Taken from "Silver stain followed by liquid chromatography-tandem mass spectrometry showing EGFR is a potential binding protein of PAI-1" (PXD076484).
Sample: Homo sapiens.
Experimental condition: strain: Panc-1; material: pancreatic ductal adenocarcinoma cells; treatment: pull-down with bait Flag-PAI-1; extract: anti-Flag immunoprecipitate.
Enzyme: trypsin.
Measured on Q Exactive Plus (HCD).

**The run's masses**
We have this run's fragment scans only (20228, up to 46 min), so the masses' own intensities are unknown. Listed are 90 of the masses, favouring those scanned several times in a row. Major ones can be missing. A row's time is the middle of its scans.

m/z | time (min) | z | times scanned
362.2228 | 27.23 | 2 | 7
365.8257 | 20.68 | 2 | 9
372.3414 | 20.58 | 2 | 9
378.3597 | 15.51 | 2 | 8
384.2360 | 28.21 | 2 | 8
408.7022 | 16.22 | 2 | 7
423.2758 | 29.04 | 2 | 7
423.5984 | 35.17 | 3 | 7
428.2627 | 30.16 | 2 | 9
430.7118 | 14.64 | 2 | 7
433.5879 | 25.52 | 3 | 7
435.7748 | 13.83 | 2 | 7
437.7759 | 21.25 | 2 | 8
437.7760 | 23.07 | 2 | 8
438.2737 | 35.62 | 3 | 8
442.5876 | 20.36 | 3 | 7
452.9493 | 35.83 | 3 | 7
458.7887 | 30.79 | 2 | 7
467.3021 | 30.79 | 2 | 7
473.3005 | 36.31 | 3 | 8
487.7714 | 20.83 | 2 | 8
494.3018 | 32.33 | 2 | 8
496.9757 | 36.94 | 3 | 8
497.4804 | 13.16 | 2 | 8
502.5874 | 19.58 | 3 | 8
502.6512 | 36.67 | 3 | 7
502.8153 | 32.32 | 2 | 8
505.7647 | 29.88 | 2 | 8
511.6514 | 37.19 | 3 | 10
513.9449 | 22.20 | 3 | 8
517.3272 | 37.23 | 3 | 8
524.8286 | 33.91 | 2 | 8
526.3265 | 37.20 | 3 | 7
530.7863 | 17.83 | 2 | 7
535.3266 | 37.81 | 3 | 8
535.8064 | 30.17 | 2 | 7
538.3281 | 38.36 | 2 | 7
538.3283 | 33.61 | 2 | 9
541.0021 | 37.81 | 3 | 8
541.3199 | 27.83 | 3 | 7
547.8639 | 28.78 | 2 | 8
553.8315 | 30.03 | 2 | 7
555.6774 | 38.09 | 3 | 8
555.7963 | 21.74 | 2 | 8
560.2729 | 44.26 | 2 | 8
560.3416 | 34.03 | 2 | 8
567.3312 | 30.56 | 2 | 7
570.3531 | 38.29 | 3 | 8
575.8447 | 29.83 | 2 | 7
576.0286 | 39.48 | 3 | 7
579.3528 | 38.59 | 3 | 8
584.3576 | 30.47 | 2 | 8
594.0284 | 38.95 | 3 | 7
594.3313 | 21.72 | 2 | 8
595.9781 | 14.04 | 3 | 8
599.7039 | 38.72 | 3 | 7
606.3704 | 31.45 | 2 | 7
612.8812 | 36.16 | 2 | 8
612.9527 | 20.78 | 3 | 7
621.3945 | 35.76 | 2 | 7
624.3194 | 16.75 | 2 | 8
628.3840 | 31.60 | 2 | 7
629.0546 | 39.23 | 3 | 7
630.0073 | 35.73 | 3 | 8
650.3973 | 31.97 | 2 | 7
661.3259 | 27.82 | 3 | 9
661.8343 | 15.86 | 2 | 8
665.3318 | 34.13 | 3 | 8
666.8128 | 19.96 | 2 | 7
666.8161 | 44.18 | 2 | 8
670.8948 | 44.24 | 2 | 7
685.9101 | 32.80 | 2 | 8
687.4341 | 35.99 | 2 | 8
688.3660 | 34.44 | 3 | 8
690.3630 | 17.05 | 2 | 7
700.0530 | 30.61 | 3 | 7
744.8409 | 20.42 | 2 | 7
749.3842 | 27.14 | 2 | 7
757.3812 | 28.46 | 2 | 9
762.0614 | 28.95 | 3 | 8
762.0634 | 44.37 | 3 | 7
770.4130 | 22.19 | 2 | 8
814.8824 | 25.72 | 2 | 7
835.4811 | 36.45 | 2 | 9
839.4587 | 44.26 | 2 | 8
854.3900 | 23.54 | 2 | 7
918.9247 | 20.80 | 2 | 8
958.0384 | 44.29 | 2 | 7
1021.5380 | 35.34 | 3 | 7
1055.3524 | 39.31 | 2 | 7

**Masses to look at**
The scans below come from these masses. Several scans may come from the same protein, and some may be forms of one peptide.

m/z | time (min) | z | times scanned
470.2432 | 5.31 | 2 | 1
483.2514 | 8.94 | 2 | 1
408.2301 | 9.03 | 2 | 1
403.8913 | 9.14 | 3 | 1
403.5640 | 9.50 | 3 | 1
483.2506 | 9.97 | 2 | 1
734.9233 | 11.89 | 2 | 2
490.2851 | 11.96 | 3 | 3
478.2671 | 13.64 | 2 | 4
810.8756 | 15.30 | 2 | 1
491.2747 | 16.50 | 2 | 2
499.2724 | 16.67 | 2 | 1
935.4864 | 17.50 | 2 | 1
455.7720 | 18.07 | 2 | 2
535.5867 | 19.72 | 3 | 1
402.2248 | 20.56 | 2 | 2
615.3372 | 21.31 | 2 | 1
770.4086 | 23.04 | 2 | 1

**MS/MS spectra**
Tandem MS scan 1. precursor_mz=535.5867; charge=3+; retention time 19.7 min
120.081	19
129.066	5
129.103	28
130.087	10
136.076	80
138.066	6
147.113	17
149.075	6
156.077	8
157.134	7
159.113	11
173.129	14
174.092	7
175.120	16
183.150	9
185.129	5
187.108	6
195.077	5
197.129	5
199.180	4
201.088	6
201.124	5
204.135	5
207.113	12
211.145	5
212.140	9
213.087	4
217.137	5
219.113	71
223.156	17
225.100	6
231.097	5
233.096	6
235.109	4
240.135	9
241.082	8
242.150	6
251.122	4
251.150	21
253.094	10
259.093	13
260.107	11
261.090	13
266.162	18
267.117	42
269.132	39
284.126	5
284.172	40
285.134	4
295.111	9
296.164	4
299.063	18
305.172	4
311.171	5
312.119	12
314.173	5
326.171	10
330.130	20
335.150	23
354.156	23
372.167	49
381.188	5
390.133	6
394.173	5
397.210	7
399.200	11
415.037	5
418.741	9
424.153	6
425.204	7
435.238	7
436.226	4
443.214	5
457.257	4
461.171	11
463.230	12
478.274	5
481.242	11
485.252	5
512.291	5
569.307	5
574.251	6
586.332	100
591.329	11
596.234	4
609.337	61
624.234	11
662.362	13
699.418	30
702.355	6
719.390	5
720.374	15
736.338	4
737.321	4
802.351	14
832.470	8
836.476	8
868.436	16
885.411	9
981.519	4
Explained peaks: {"imm(Y)": 136.076, "y5": 609.337, "a2": 267.117, "y2": 284.172, "y1-18": 129.103, "EEA internal": 330.130, "y2-18": 266.162, "y1": 147.113, "y7": 868.436, "y6-17": 720.374, "EEA-18 internal": 312.119, "PLDH internal": 463.230, "y5-18": 591.329, "MEEA internal": 461.171, "b5": 624.234, "y3": 399.200, "y1-17": 130.087, "PLD internal": 326.171, "b2": 295.111, "MEE internal": 390.133, "b3": 424.153, "y6-18": 719.390, "EAI internal": 314.173, "y3-18": 381.188, "EEAI internal": 443.214, "y5-18^2+": 296.164, "y5^2+": 305.172, "b6": 737.321, "y8": 981.519}
Candidates:
#1 YMEEAIMQPLDHK (secure, 99%)

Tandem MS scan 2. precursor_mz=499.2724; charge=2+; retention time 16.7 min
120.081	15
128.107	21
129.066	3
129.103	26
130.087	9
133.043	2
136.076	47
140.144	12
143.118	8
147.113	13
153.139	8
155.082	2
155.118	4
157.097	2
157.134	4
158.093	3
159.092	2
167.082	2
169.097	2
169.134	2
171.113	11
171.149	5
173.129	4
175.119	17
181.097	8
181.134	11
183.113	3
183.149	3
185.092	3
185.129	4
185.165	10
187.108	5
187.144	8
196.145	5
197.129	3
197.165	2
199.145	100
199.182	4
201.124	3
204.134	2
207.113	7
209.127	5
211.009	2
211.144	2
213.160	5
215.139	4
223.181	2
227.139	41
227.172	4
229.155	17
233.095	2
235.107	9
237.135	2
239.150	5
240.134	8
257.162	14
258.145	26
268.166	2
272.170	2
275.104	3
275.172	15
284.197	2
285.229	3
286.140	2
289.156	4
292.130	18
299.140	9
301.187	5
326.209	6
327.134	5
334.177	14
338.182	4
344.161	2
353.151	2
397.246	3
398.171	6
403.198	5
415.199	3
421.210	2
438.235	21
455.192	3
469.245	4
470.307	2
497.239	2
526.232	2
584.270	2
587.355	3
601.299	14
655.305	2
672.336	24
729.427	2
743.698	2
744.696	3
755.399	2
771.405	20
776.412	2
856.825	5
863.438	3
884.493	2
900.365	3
Explained peaks: {"a2": 199.145, "imm(Y)": 136.076, "b2": 227.139, "y1-18": 129.103, "y2-17": 258.145, "y5": 672.336, "y3": 438.235, "y6": 771.405, "YQ internal": 292.130, "y2": 275.172, "VAY internal": 334.177, "y2-18": 257.162, "y4": 601.299, "y1": 147.113, "VA internal": 171.113, "LV-28 internal": 185.165, "y1-17": 130.087, "AY internal": 235.107, "YY-28 internal": 299.140, "VA-28 internal": 143.118, "AY-28 internal": 207.113, "AYY internal": 398.171, "b3": 326.209, "b2-18": 209.127, "LV internal": 213.160, "YY internal": 327.134, "b4": 397.246, "YYQ internal": 455.192, "LVA internal": 284.197, "AYYQ internal": 526.232, "VAYY internal": 497.239, "y3-17": 421.210, "y7": 884.493, "y4-17": 584.270, "y5-17": 655.305}
Candidates:
#1 (ac)-ALVAYYQK (probable, 90%)

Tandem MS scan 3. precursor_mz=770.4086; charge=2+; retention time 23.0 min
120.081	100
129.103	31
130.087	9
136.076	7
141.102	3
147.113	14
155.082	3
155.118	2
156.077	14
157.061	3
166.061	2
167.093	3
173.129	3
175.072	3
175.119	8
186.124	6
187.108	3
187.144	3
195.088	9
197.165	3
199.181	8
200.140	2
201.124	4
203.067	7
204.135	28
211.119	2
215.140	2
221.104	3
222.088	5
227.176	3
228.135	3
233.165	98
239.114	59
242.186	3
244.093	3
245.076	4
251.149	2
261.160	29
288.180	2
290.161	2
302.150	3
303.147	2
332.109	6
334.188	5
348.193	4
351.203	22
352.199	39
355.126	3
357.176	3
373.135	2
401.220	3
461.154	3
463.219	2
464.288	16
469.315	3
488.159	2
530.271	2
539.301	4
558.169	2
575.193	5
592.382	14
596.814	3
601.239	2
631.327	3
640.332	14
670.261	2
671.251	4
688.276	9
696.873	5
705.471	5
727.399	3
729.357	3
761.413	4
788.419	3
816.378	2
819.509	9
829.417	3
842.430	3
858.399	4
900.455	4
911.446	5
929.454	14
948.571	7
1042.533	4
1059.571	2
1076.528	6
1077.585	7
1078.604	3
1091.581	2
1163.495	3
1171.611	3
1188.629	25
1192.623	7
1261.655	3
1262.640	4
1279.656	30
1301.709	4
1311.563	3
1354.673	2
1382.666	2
Explained peaks: {"imm(F)": 120.081, "a2": 233.165, "y1-18": 129.103, "y11": 1279.656, "b2": 261.160, "y2": 204.135, "y3": 351.203, "y4": 464.288, "y1": 147.113, "y11^2+": 640.332, "y5": 592.382, "y7": 819.509, "y1-17": 130.087, "y9": 1077.585, "y10": 1192.623, "SD internal": 203.067, "SDE internal": 332.109, "b9": 1076.528, "y2-18": 186.124, "y6": 705.471, "y12^2+": 696.873, "LS internal": 201.124, "DE internal": 245.076, "b3": 348.193, "y9^2+": 539.301, "NL internal": 228.135, "y10^2+": 596.814, "SDEE internal": 461.154, "LK internal": 242.186, "y11-18": 1261.655, "EEN-18 internal": 355.126, "SD-28 internal": 175.072, "b10-18": 1171.611, "EN internal": 244.093, "y11-18^2+": 631.327, "LS-28 internal": 173.129, "y2-17": 187.108, "NLKL internal": 469.315, "ENL internal": 357.176, "NL-28 internal": 200.140, "DEEN internal": 488.159, "EEN internal": 373.135, "b4": 463.219}
Candidates:
#1 FLSDEENLKLFGK (secure, 99%)
Apparently also in the isolation window: THLPGFVEQAEALK (2+, m/z 770.41): b2 239.114, b3 352.199, y7 788.419, y10 1091.581, y11 1188.629, y12 1301.709

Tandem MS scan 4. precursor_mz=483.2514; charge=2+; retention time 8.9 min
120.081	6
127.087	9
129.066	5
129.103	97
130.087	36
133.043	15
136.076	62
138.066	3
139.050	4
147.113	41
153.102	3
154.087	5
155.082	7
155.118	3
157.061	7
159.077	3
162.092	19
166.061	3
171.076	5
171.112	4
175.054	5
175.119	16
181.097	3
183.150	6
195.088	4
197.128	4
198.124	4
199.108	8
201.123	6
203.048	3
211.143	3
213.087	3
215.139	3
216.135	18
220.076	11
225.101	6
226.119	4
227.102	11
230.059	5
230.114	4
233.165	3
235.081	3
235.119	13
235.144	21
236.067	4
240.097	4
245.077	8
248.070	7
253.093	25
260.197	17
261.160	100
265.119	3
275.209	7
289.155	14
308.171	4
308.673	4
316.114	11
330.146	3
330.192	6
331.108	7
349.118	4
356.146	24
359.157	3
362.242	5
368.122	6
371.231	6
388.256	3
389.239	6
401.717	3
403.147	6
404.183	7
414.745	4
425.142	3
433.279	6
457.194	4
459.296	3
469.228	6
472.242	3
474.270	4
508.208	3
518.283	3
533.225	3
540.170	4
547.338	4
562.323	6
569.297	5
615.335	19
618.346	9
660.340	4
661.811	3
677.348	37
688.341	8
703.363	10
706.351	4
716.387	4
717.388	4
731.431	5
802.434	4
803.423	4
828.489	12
Explained peaks: none made
Candidates: unknown

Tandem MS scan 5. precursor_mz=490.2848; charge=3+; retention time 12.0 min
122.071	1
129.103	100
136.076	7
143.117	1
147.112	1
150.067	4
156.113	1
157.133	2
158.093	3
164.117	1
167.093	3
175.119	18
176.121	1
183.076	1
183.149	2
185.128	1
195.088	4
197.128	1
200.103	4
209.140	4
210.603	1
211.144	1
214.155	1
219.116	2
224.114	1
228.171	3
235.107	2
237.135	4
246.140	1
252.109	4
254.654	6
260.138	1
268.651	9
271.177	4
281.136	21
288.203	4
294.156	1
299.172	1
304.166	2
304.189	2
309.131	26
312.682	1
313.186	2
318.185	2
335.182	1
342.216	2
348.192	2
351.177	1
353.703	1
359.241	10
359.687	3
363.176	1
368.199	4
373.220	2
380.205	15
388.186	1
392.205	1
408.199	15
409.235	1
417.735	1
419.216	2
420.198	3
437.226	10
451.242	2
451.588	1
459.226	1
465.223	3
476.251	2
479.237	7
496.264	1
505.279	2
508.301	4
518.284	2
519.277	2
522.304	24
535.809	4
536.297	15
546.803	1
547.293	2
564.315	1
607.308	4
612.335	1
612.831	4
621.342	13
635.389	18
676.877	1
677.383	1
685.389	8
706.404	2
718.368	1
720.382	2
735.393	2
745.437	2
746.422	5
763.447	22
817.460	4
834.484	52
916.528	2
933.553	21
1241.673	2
Explained peaks: {"y7": 834.484, "GGGH internal": 309.131, "y4": 522.304, "y6": 763.447, "y8": 933.553, "y1": 175.119, "y5": 635.389, "b6": 536.297, "y12^2+": 621.342, "y3": 359.241, "b6^2+": 268.651, "y13^2+": 685.389, "imm(Y)": 136.076, "y6-17": 746.422, "y7-17": 817.460, "y2": 288.203, "HV-28 internal": 209.140, "y2-17": 271.177, "y9^2+": 535.809, "AQ internal": 200.103, "HV internal": 237.135, "a6": 508.301, "GGH internal": 252.109, "y12-17^2+": 612.831, "GH internal": 195.088, "GH-28 internal": 167.093, "b2": 228.171, "y1-17": 158.093, "y4-17": 505.279, "b4": 342.216, "IYA internal": 348.192, "b7^2+": 318.185, "b8": 706.404, "AQI internal": 313.186, "b11-17^2+": 547.293, "YA internal": 235.107, "y8-17": 916.528, "AI-28 internal": 157.133, "b6-18": 518.284, "AQIY internal": 476.251, "y12": 1241.673, "y7-17^2+": 409.235, "b9^2+": 417.735, "GGHV internal": 351.177, "GHV internal": 294.156, "b6-17^2+": 260.138, "y1 isotope": 176.121, "b2-17": 211.144, "y10^2+": 564.315, "AI internal": 185.128, "b8^2+": 353.703, "VAQ internal": 299.172, "b11-18^2+": 546.803, "y13-17^2+ isotope": 677.383, "y13-17^2+": 676.877}
Candidates:
#1 VKGGGHVAQIYAIR (secure, 99%)

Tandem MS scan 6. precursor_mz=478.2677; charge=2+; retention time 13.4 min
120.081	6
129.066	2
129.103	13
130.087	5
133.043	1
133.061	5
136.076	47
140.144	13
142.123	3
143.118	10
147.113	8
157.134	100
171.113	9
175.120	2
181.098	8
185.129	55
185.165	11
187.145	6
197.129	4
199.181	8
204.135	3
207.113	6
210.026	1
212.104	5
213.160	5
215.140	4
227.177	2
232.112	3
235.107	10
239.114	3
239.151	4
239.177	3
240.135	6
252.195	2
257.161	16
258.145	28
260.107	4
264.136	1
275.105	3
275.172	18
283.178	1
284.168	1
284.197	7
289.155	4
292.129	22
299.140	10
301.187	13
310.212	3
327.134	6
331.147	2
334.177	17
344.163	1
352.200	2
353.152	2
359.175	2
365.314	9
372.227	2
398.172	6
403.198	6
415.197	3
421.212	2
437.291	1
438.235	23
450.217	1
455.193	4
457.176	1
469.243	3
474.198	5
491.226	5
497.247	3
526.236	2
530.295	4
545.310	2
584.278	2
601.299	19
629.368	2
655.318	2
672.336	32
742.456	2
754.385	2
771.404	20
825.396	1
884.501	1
Relative to scan 2, this peptide measures about 42.01 Da lighter. Shared peaks include that scan's y1, y2, y3, y4, y5 and y6. Moved by the same mass: that scan's b2 to 185.129, b3 to 284.197.
Explained peaks: {"a2": 157.134, "b2": 185.129, "imm(Y)": 136.076, "y5": 672.336, "y2-17": 258.145, "y3": 438.235, "YQ internal": 292.129, "y6": 771.404, "y4": 601.299, "y2": 275.172, "VAY internal": 334.177, "y2-18": 257.161, "y1-18": 129.103, "LV-28 internal": 185.165, "YY-28 internal": 299.140, "VA-28 internal": 143.118, "AY internal": 235.107, "VA internal": 171.113, "y1": 147.113, "b3": 284.197, "YY internal": 327.134, "AYY internal": 398.172, "AY-28 internal": 207.113, "LV internal": 213.160, "y1-17": 130.087, "YYQ internal": 455.193, "y4-17": 584.278, "y3-17": 421.212, "y6-17": 754.385, "YQ-28 internal": 264.136}
Candidates:
#1 ALVAYYQK (secure, 99%)

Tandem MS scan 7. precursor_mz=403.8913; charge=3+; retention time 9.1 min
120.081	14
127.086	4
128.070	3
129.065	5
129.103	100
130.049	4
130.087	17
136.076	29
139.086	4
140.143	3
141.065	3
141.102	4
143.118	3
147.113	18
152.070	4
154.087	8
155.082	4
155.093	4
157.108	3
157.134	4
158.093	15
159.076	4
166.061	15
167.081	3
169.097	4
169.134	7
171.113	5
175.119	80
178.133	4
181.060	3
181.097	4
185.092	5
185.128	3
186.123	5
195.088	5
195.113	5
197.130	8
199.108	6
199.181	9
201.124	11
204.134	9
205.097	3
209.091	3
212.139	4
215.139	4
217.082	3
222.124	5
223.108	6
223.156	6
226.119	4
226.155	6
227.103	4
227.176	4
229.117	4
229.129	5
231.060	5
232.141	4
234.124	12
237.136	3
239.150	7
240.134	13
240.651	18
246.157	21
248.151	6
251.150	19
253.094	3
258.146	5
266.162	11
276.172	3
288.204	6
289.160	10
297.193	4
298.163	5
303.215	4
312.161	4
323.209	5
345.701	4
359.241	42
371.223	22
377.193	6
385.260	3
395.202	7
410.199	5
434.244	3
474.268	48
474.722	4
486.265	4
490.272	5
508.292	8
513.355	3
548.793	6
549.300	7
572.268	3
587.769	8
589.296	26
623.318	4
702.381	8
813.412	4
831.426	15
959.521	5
Explained peaks: {"y1": 175.119, "y4": 474.268, "y3": 359.241, "y5": 589.296, "y2": 246.157, "b2": 251.150, "y1-17": 158.093, "y7": 831.426, "y6": 702.381, "b4": 508.292, "HKE internal": 395.202, "y9^2+": 548.793, "HKE-18 internal": 377.193, "a2": 223.156, "y2-17": 229.129, "y8": 959.521, "y7-18": 813.412, "y5-17": 572.268, "y1-18": 157.108}
Candidates:
#1 IHKELN(deam)DLAR (secure, 99%)

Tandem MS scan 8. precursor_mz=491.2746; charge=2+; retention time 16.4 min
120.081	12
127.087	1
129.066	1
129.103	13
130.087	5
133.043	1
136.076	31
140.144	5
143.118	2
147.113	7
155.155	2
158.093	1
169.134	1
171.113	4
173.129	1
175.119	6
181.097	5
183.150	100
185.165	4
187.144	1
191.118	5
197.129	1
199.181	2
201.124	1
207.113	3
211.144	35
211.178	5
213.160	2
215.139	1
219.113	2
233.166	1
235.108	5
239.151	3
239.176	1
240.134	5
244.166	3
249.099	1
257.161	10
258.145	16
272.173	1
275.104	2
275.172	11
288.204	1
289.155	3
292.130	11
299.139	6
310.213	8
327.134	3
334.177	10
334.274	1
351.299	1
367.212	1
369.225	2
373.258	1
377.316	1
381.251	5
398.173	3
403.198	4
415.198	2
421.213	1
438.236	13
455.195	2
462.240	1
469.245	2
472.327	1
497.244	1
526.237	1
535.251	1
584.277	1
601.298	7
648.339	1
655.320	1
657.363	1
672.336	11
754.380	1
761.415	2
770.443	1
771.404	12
Against scan 6, the neutral mass is about 26.01 Da heavier. The peaks in common include that scan's y1, y2, y3, y4, y5 and y6. Moved by the same mass: that scan's b2 to 211.144, b3 to 310.213.
Explained peaks: {"a2": 183.150, "b2": 211.144, "imm(Y)": 136.076, "y2-17": 258.145, "y1-18": 129.103, "y3": 438.236, "y6": 771.404, "YQ internal": 292.130, "y5": 672.336, "y2": 275.172, "VAY internal": 334.177, "y2-18": 257.161, "b3": 310.213, "y4": 601.298, "y1": 147.113, "YY-28 internal": 299.139, "AY internal": 235.108, "b4": 381.251, "y1-17": 130.087, "VA internal": 171.113, "LV-28 internal": 185.165, "AY-28 internal": 207.113, "YY internal": 327.134, "AYY internal": 398.173, "YYQ internal": 455.195, "LV internal": 213.160, "VA-28 internal": 143.118, "y3-17": 421.213, "y4-17": 584.277, "VAYY internal": 497.244, "y6-17": 754.380}
Candidates:
#1 (+26)-ALVAYYQK (probable, 90%)

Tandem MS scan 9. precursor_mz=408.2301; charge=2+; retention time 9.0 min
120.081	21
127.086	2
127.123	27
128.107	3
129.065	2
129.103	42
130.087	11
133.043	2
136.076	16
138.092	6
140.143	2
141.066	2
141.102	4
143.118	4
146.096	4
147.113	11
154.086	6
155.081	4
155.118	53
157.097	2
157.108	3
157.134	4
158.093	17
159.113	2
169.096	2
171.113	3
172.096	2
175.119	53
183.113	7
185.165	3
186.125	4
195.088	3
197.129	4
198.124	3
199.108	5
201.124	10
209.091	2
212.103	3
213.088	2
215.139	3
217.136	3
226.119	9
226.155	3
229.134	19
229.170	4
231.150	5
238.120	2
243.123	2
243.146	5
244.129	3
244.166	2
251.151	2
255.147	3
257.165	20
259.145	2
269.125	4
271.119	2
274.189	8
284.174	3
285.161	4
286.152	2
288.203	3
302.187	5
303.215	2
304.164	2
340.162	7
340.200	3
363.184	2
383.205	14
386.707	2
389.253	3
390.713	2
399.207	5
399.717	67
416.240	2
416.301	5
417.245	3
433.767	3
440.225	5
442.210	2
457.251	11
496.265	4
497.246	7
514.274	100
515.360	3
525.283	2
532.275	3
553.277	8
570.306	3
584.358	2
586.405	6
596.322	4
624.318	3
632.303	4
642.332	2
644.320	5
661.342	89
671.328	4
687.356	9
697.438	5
Explained peaks: {"y6": 514.274, "y7": 661.342, "p-17^2+": 399.717, "y1": 175.119, "b1": 155.118, "a1": 127.123, "imm(F)": 120.081, "y1-17": 158.093, "y4-17": 383.205, "y5": 457.251, "PGA internal": 226.119, "b6-17": 553.277, "a2": 274.189, "y6-17": 497.246, "y5-17": 440.225, "b2": 302.187, "y7-17": 644.320, "b4-17": 399.207, "GGPG internal": 269.125, "GP internal": 155.081, "b2-17": 285.161, "b2-18": 284.174, "y1-18": 157.108, "b7-17": 624.318, "b6": 570.306, "GGP internal": 212.103, "GA internal": 129.065, "GP-28 internal": 127.086, "y3-17": 286.152}
Candidates:
#1 (+26)-KFGGPGAR (probable, 90%)

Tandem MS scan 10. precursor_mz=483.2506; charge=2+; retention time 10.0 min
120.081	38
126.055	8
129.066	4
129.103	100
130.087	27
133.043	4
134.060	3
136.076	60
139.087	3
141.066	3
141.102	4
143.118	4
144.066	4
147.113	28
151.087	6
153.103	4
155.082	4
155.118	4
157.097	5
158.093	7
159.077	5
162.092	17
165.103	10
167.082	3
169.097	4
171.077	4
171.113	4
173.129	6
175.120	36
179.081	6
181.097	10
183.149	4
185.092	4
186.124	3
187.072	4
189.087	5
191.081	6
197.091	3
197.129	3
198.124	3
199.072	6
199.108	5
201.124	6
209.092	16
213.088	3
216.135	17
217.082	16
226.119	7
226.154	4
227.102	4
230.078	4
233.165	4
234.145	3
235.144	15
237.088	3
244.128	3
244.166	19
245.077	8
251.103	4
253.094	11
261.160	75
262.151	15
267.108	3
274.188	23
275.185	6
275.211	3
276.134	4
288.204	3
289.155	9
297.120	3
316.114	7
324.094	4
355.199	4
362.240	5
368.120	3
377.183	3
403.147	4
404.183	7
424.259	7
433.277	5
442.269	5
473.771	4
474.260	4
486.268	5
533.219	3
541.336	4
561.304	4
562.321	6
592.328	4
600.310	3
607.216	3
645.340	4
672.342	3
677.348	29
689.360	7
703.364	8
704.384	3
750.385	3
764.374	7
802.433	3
Explained peaks: {"y1-18": 129.103, "a2": 261.160, "imm(Y)": 136.076, "y6": 677.348, "y1": 147.113, "y1-17": 130.087, "a1": 162.092, "b2": 289.155, "DEA internal": 316.114, "b3": 404.183, "y5": 562.321, "y4": 433.277, "y3": 362.240, "DEAS internal": 403.147, "y2": 275.211}
Candidates:
#1 (+26)-YVDEASKK (favoured, 80%)

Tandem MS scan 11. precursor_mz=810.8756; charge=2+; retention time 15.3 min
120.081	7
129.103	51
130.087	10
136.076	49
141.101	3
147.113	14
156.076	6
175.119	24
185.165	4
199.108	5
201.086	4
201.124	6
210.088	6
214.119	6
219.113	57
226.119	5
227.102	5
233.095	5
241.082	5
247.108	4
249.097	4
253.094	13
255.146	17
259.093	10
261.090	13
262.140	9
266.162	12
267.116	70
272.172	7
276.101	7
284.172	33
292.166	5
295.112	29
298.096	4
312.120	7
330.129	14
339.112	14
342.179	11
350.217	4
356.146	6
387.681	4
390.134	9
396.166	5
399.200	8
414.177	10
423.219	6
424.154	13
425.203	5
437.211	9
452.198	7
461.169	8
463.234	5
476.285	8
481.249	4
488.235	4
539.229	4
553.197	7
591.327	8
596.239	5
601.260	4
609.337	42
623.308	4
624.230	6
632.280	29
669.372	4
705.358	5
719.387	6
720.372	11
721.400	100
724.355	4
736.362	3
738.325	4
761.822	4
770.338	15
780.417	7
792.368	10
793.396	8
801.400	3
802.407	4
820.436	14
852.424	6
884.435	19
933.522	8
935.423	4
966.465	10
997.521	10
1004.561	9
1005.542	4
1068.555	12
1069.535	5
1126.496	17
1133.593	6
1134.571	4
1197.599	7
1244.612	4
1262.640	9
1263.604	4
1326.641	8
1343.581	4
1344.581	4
Against scan 1, the neutral mass is about 16.00 Da heavier. The peaks in common include that scan's b2, b3, b5, y1, y2, y3 and y5. Moved by the same mass: scan 1's y7 to 884.435, y8 to 997.521.
Explained peaks: {"a2": 267.116, "y1-18": 129.103, "imm(Y)": 136.076, "y5": 609.337, "y2": 284.172, "b2": 295.112, "y7": 884.435, "y7-64": 820.436, "EEA internal": 330.129, "y1": 147.113, "b3": 424.154, "y2-18": 266.162, "y9": 1068.555, "y6-17": 720.372, "y8": 997.521, "y1-17": 130.087, "MEE internal": 390.134, "y9-64": 1004.561, "y11-64": 1262.640, "y3": 399.200, "MEEA internal": 461.169, "y5-18": 591.327, "y11": 1326.641, "y8-64": 933.522, "EEA-18 internal": 312.120, "b4": 553.197, "y10": 1197.599, "b5": 624.230, "y10-64": 1133.593, "y6-18": 719.387, "a5": 596.239, "PLDH internal": 463.234}
Candidates:
#1 YMEEAIM(ox)QPLDHK (secure, 99%)

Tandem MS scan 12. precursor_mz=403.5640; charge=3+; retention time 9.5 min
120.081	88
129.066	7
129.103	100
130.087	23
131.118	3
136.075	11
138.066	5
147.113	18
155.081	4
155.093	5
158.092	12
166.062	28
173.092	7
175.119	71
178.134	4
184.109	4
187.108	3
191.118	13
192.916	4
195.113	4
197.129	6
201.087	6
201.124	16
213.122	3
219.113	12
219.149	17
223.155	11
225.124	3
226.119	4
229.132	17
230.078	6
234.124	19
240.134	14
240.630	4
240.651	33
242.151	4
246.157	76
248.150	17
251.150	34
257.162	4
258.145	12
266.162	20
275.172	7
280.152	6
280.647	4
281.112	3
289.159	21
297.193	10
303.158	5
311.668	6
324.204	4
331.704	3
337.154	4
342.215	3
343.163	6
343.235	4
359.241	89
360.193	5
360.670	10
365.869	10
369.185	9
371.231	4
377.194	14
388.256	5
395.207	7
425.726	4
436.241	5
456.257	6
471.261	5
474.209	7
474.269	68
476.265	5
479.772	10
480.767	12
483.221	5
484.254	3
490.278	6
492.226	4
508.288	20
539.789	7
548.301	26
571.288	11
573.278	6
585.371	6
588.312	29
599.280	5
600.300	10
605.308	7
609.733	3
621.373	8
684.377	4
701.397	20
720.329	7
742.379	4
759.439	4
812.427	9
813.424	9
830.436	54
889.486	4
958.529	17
Compared with scan 7, this peptide measures about 0.98 Da lighter. Recurring here: that scan's b2, b4, y1, y2, y3 and y4. Shifted by that mass, divided by the ion's charge: scan 7's y5 to 588.312, y6 to 701.397, y7 to 830.436, y8 to 958.529, y9^2+ to 548.301.
Explained peaks: {"y3": 359.241, "y2": 246.157, "y1": 175.119, "y4": 474.269, "y7": 830.436, "b2": 251.150, "y5": 588.312, "y9^2+": 548.301, "HK internal": 266.162, "b4": 508.288, "y6": 701.397, "y8": 958.529, "y2-17": 229.132, "HKE-18 internal": 377.194, "KE-18 internal": 240.134, "KE internal": 258.145, "y1-17": 158.092, "y5-17": 571.288, "a2": 223.155, "y8^2+": 479.772, "y9^3+": 365.869, "y7-18 isotope": 813.424, "y7-18": 812.427, "b5": 621.373, "y9-17^2+": 539.789, "HKE internal": 395.207, "b4-18": 490.278, "LND internal": 343.163, "y4-18": 456.257, "ND internal": 230.078, "y8-17^2+": 471.261, "b7^2+": 425.726, "KEL internal": 371.231, "y3-17": 342.215}
Candidates:
#1 IHKELNDLAR (secure, 99%)

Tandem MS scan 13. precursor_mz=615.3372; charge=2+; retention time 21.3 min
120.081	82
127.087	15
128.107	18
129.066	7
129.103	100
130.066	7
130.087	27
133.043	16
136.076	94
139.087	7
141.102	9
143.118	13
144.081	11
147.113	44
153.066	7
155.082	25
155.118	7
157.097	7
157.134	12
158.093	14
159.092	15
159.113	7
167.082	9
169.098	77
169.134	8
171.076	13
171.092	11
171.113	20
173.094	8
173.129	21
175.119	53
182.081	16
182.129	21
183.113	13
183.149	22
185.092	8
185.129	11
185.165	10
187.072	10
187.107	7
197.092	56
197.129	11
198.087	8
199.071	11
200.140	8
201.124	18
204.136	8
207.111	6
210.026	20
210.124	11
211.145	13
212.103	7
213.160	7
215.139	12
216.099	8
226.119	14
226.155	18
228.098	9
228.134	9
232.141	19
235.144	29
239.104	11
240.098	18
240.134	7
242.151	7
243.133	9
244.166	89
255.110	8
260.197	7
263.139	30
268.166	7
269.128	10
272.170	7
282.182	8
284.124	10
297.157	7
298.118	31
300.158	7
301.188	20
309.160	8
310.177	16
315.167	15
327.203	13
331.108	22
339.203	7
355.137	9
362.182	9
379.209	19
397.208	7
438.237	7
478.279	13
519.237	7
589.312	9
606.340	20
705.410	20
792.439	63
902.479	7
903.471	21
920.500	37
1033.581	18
Explained peaks: {"imm(F)": 120.081, "a2": 169.098, "y7": 792.439, "b2": 197.092, "y1": 175.119, "y8": 920.500, "y8-17": 903.471, "y6": 705.410, "y5": 606.340, "y2": 232.141, "y3": 379.209, "y9": 1033.581, "b3": 310.177, "QSV internal": 315.167, "y1-17": 158.093, "y4": 478.279, "VQV internal": 327.203, "y5-17": 589.312, "y3-17": 362.182, "a3": 282.182, "b4": 438.237, "PLQ internal": 339.203, "y8-18": 902.479, "QSV-18 internal": 297.157}
Candidates:
#1 (ac)-GPLQSVQVFGR (probable, 85%)

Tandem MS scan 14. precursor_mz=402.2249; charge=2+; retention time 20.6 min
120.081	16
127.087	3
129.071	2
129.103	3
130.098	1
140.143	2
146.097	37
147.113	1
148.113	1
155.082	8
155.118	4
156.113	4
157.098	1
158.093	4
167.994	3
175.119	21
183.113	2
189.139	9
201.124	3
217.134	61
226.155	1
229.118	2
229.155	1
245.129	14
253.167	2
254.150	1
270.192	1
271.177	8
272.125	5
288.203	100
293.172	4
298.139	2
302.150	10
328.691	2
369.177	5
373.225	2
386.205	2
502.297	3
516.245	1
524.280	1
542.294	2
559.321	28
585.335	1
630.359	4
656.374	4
Explained peaks: {"y2": 288.203, "a2": 217.134, "a1": 146.097, "y5": 559.321, "y1": 175.119, "imm(F)": 120.081, "b2": 245.129, "b3": 302.150, "y2-17": 271.177, "GVD internal": 272.125, "y1-17": 158.093, "y6": 630.359, "DI-28 internal": 201.124, "y4": 502.297, "GV-28 internal": 129.103, "DI internal": 229.118, "y3-17": 386.205, "y5-17": 542.294, "GV internal": 157.098, "b5": 516.245, "y2-18": 270.192}
Candidates:
#1 (+26)-FAGVDIR (probable, 85%)

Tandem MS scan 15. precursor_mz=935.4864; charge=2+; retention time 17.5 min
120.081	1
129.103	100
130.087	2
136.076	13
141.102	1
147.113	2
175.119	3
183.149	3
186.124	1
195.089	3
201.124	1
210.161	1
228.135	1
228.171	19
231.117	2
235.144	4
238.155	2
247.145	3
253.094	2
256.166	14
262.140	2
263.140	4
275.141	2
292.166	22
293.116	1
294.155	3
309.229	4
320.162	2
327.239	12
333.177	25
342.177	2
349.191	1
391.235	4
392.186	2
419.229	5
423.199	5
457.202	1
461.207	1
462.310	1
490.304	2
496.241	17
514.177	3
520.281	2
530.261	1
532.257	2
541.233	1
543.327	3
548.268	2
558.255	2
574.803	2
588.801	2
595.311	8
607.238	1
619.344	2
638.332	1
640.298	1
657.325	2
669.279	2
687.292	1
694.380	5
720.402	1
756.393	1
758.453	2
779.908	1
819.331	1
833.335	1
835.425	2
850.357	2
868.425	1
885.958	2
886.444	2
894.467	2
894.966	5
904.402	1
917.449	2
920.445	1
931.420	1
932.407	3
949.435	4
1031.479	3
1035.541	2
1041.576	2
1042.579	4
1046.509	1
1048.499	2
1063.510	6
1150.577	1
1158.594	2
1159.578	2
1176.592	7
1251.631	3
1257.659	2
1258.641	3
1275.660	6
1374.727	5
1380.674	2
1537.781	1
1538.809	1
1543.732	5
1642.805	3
Explained peaks: {"y3": 333.177, "b2": 228.171, "y4": 496.241, "imm(Y)": 136.076, "b3": 327.239, "y5": 595.311, "b10": 1176.592, "b11": 1275.660, "b9": 1063.510, "y6": 694.380, "b12": 1374.727, "y13": 1543.732, "b3-18": 309.229, "KVY internal": 391.235, "y14": 1642.805, "y11": 1251.631, "b11-17": 1258.641, "y12": 1380.674, "b4": 490.304, "b9^2+": 532.257, "b11-18": 1257.659, "b10^2+": 588.801, "b5": 619.344, "b7": 835.425, "KVYE internal": 520.281, "b10-17": 1159.578, "y15^2+": 885.958, "NNI internal": 342.177, "y9": 1035.541, "b10-18": 1158.594, "b13": 1537.781, "b6": 720.402, "y10": 1150.577, "DNNI internal": 457.202, "a4": 462.310, "b2-18": 210.161, "b11^2+": 638.332}
Candidates:
#1 VKVYETDNNIVVYKGE (secure, 99%)

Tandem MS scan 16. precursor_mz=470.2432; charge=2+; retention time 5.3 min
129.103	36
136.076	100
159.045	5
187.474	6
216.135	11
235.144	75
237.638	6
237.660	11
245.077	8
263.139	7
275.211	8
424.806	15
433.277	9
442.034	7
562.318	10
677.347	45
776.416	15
Explained peaks: {"imm(Y)": 136.076, "a2": 235.144, "y6": 677.347, "y1-18": 129.103, "y7": 776.416, "SK internal": 216.135, "y5": 562.318, "y4": 433.277, "y2": 275.211, "DE internal": 245.077, "b2": 263.139}
Candidates:
#1 YVDEASKK (secure, 99%)

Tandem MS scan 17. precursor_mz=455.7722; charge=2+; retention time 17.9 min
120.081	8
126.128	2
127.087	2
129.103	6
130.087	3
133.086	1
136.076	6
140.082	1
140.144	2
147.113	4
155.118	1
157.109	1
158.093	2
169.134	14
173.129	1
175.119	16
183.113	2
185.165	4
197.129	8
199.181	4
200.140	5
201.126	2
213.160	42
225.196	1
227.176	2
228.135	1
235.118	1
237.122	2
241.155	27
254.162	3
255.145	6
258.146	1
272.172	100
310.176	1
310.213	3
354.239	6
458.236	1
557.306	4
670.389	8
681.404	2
Explained peaks: {"y2": 272.172, "a2": 213.160, "b2": 241.155, "y1": 175.119, "y6": 670.389, "b3": 354.239, "y2-17": 255.145, "y5": 557.306, "LL-28 internal": 199.181, "y2-18": 254.162, "y1-17": 158.093, "LL internal": 227.176, "y1-18": 157.109, "y4": 458.236}
Candidates:
#1 (+26)-TLLVADPR (probable, 90%)

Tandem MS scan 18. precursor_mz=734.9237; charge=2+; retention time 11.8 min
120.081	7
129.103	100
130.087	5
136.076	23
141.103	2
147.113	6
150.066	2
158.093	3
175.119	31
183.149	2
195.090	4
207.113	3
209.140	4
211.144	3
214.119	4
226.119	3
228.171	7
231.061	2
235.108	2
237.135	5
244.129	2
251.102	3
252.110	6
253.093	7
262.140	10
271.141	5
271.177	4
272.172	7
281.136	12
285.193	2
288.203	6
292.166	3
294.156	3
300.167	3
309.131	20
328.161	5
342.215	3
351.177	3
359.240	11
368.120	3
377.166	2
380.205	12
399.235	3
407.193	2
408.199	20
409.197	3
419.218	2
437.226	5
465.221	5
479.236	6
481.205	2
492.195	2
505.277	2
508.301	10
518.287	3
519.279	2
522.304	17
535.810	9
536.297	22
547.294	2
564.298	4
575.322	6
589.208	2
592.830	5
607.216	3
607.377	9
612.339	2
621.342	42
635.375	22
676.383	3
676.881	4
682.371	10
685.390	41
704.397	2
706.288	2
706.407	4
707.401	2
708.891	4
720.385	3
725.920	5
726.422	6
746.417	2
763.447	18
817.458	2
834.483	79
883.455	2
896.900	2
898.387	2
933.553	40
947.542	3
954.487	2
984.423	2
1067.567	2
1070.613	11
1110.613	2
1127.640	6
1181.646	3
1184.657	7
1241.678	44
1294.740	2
Same neutral mass as scan 5, at another charge and at about the same time. Recurring here: that scan's y4, y6, y7, y8, y9^2+, y12, y12^2+ and y13^2+.
Explained peaks: {"y7": 834.483, "y12": 1241.678, "y12^2+": 621.342, "y13^2+": 685.390, "y8": 933.553, "y1": 175.119, "imm(Y)": 136.076, "b6": 536.297, "GGGH internal": 309.131, "y6": 763.447, "y4": 522.304, "y3": 359.240, "y9": 1070.613, "a6": 508.301, "y9^2+": 535.810, "y11": 1184.657, "b2": 228.171, "GGH internal": 252.110, "p-18^2+ isotope": 726.422, "y10": 1127.640, "y2": 288.203, "p-18^2+": 725.920, "HV internal": 237.135, "y11^2+": 592.830, "y13-17^2+": 676.881, "y2-17": 271.177, "b8": 706.407, "HV-28 internal": 209.140, "GH internal": 195.090, "KGGG internal": 300.167, "b10": 947.542, "b6-18": 518.287, "y1-17": 158.093, "b4": 342.215, "b2-17": 211.144, "b12": 1181.646, "GGHV internal": 351.177, "GHV internal": 294.156, "b5": 399.235, "YA-28 internal": 207.113, "YA internal": 235.108, "b11": 1110.613, "y7-17": 817.458, "y4-17": 505.277, "b13": 1294.740, "b11-17^2+": 547.294, "y6-17": 746.417, "b3": 285.193}
Candidates:
#1 VKGGGHVAQIYAIR (secure, 99%)

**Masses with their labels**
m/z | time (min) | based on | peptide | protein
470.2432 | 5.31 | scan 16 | YVDEASKK | RPS16
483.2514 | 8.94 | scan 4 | unlabelled | -
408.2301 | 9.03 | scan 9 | (+26)-KFGGPGAR | RPS16
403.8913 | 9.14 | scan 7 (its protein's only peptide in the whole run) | IHKELN(deam)DLAR | UBE2D2 (rests on one peptide)
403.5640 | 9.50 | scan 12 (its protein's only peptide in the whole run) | IHKELNDLAR | UBE2D2 (rests on one peptide)
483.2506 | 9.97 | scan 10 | (+26)-YVDEASKK (uncertain) | RPS16, if the peptide is right
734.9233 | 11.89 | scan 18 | VKGGGHVAQIYAIR | RPS16
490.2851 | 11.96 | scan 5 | VKGGGHVAQIYAIR | RPS16
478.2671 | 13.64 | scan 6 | ALVAYYQK | RPS16
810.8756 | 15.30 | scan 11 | YMEEAIM(ox)QPLDHK | PTS
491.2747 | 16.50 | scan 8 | (+26)-ALVAYYQK | RPS16
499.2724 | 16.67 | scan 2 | (ac)-ALVAYYQK | RPS16
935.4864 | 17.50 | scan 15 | VKVYETDNNIVVYKGE | PTS
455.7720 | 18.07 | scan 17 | (+26)-TLLVADPR | RPS16
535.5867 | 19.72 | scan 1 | YMEEAIMQPLDHK | PTS
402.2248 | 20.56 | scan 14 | (+26)-FAGVDIR | RPS16
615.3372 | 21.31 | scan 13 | (ac)-GPLQSVQVFGR | RPS16
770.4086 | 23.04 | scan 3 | FLSDEENLKLFGK | PTS

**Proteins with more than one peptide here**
- Scans 1, 3, 11 and 15: 3 peptides of 6-pyruvoyl tetrahydrobiopterin synthase (PTS, Q03393). These scans cover residues 30-42, 79-91 and 130-145 of its 145 residues.
- Scans 2, 5, 6, 8, 9, 13, 14, 16, 17 and 18: 7 peptides of Small ribosomal subunit protein uS9 (RPS16, P62249). These scans cover residues 5-15, 63-69, 72-85, 91-106, 118-125 and 131-138 of its 146 residues. Scan 10 may belong here too.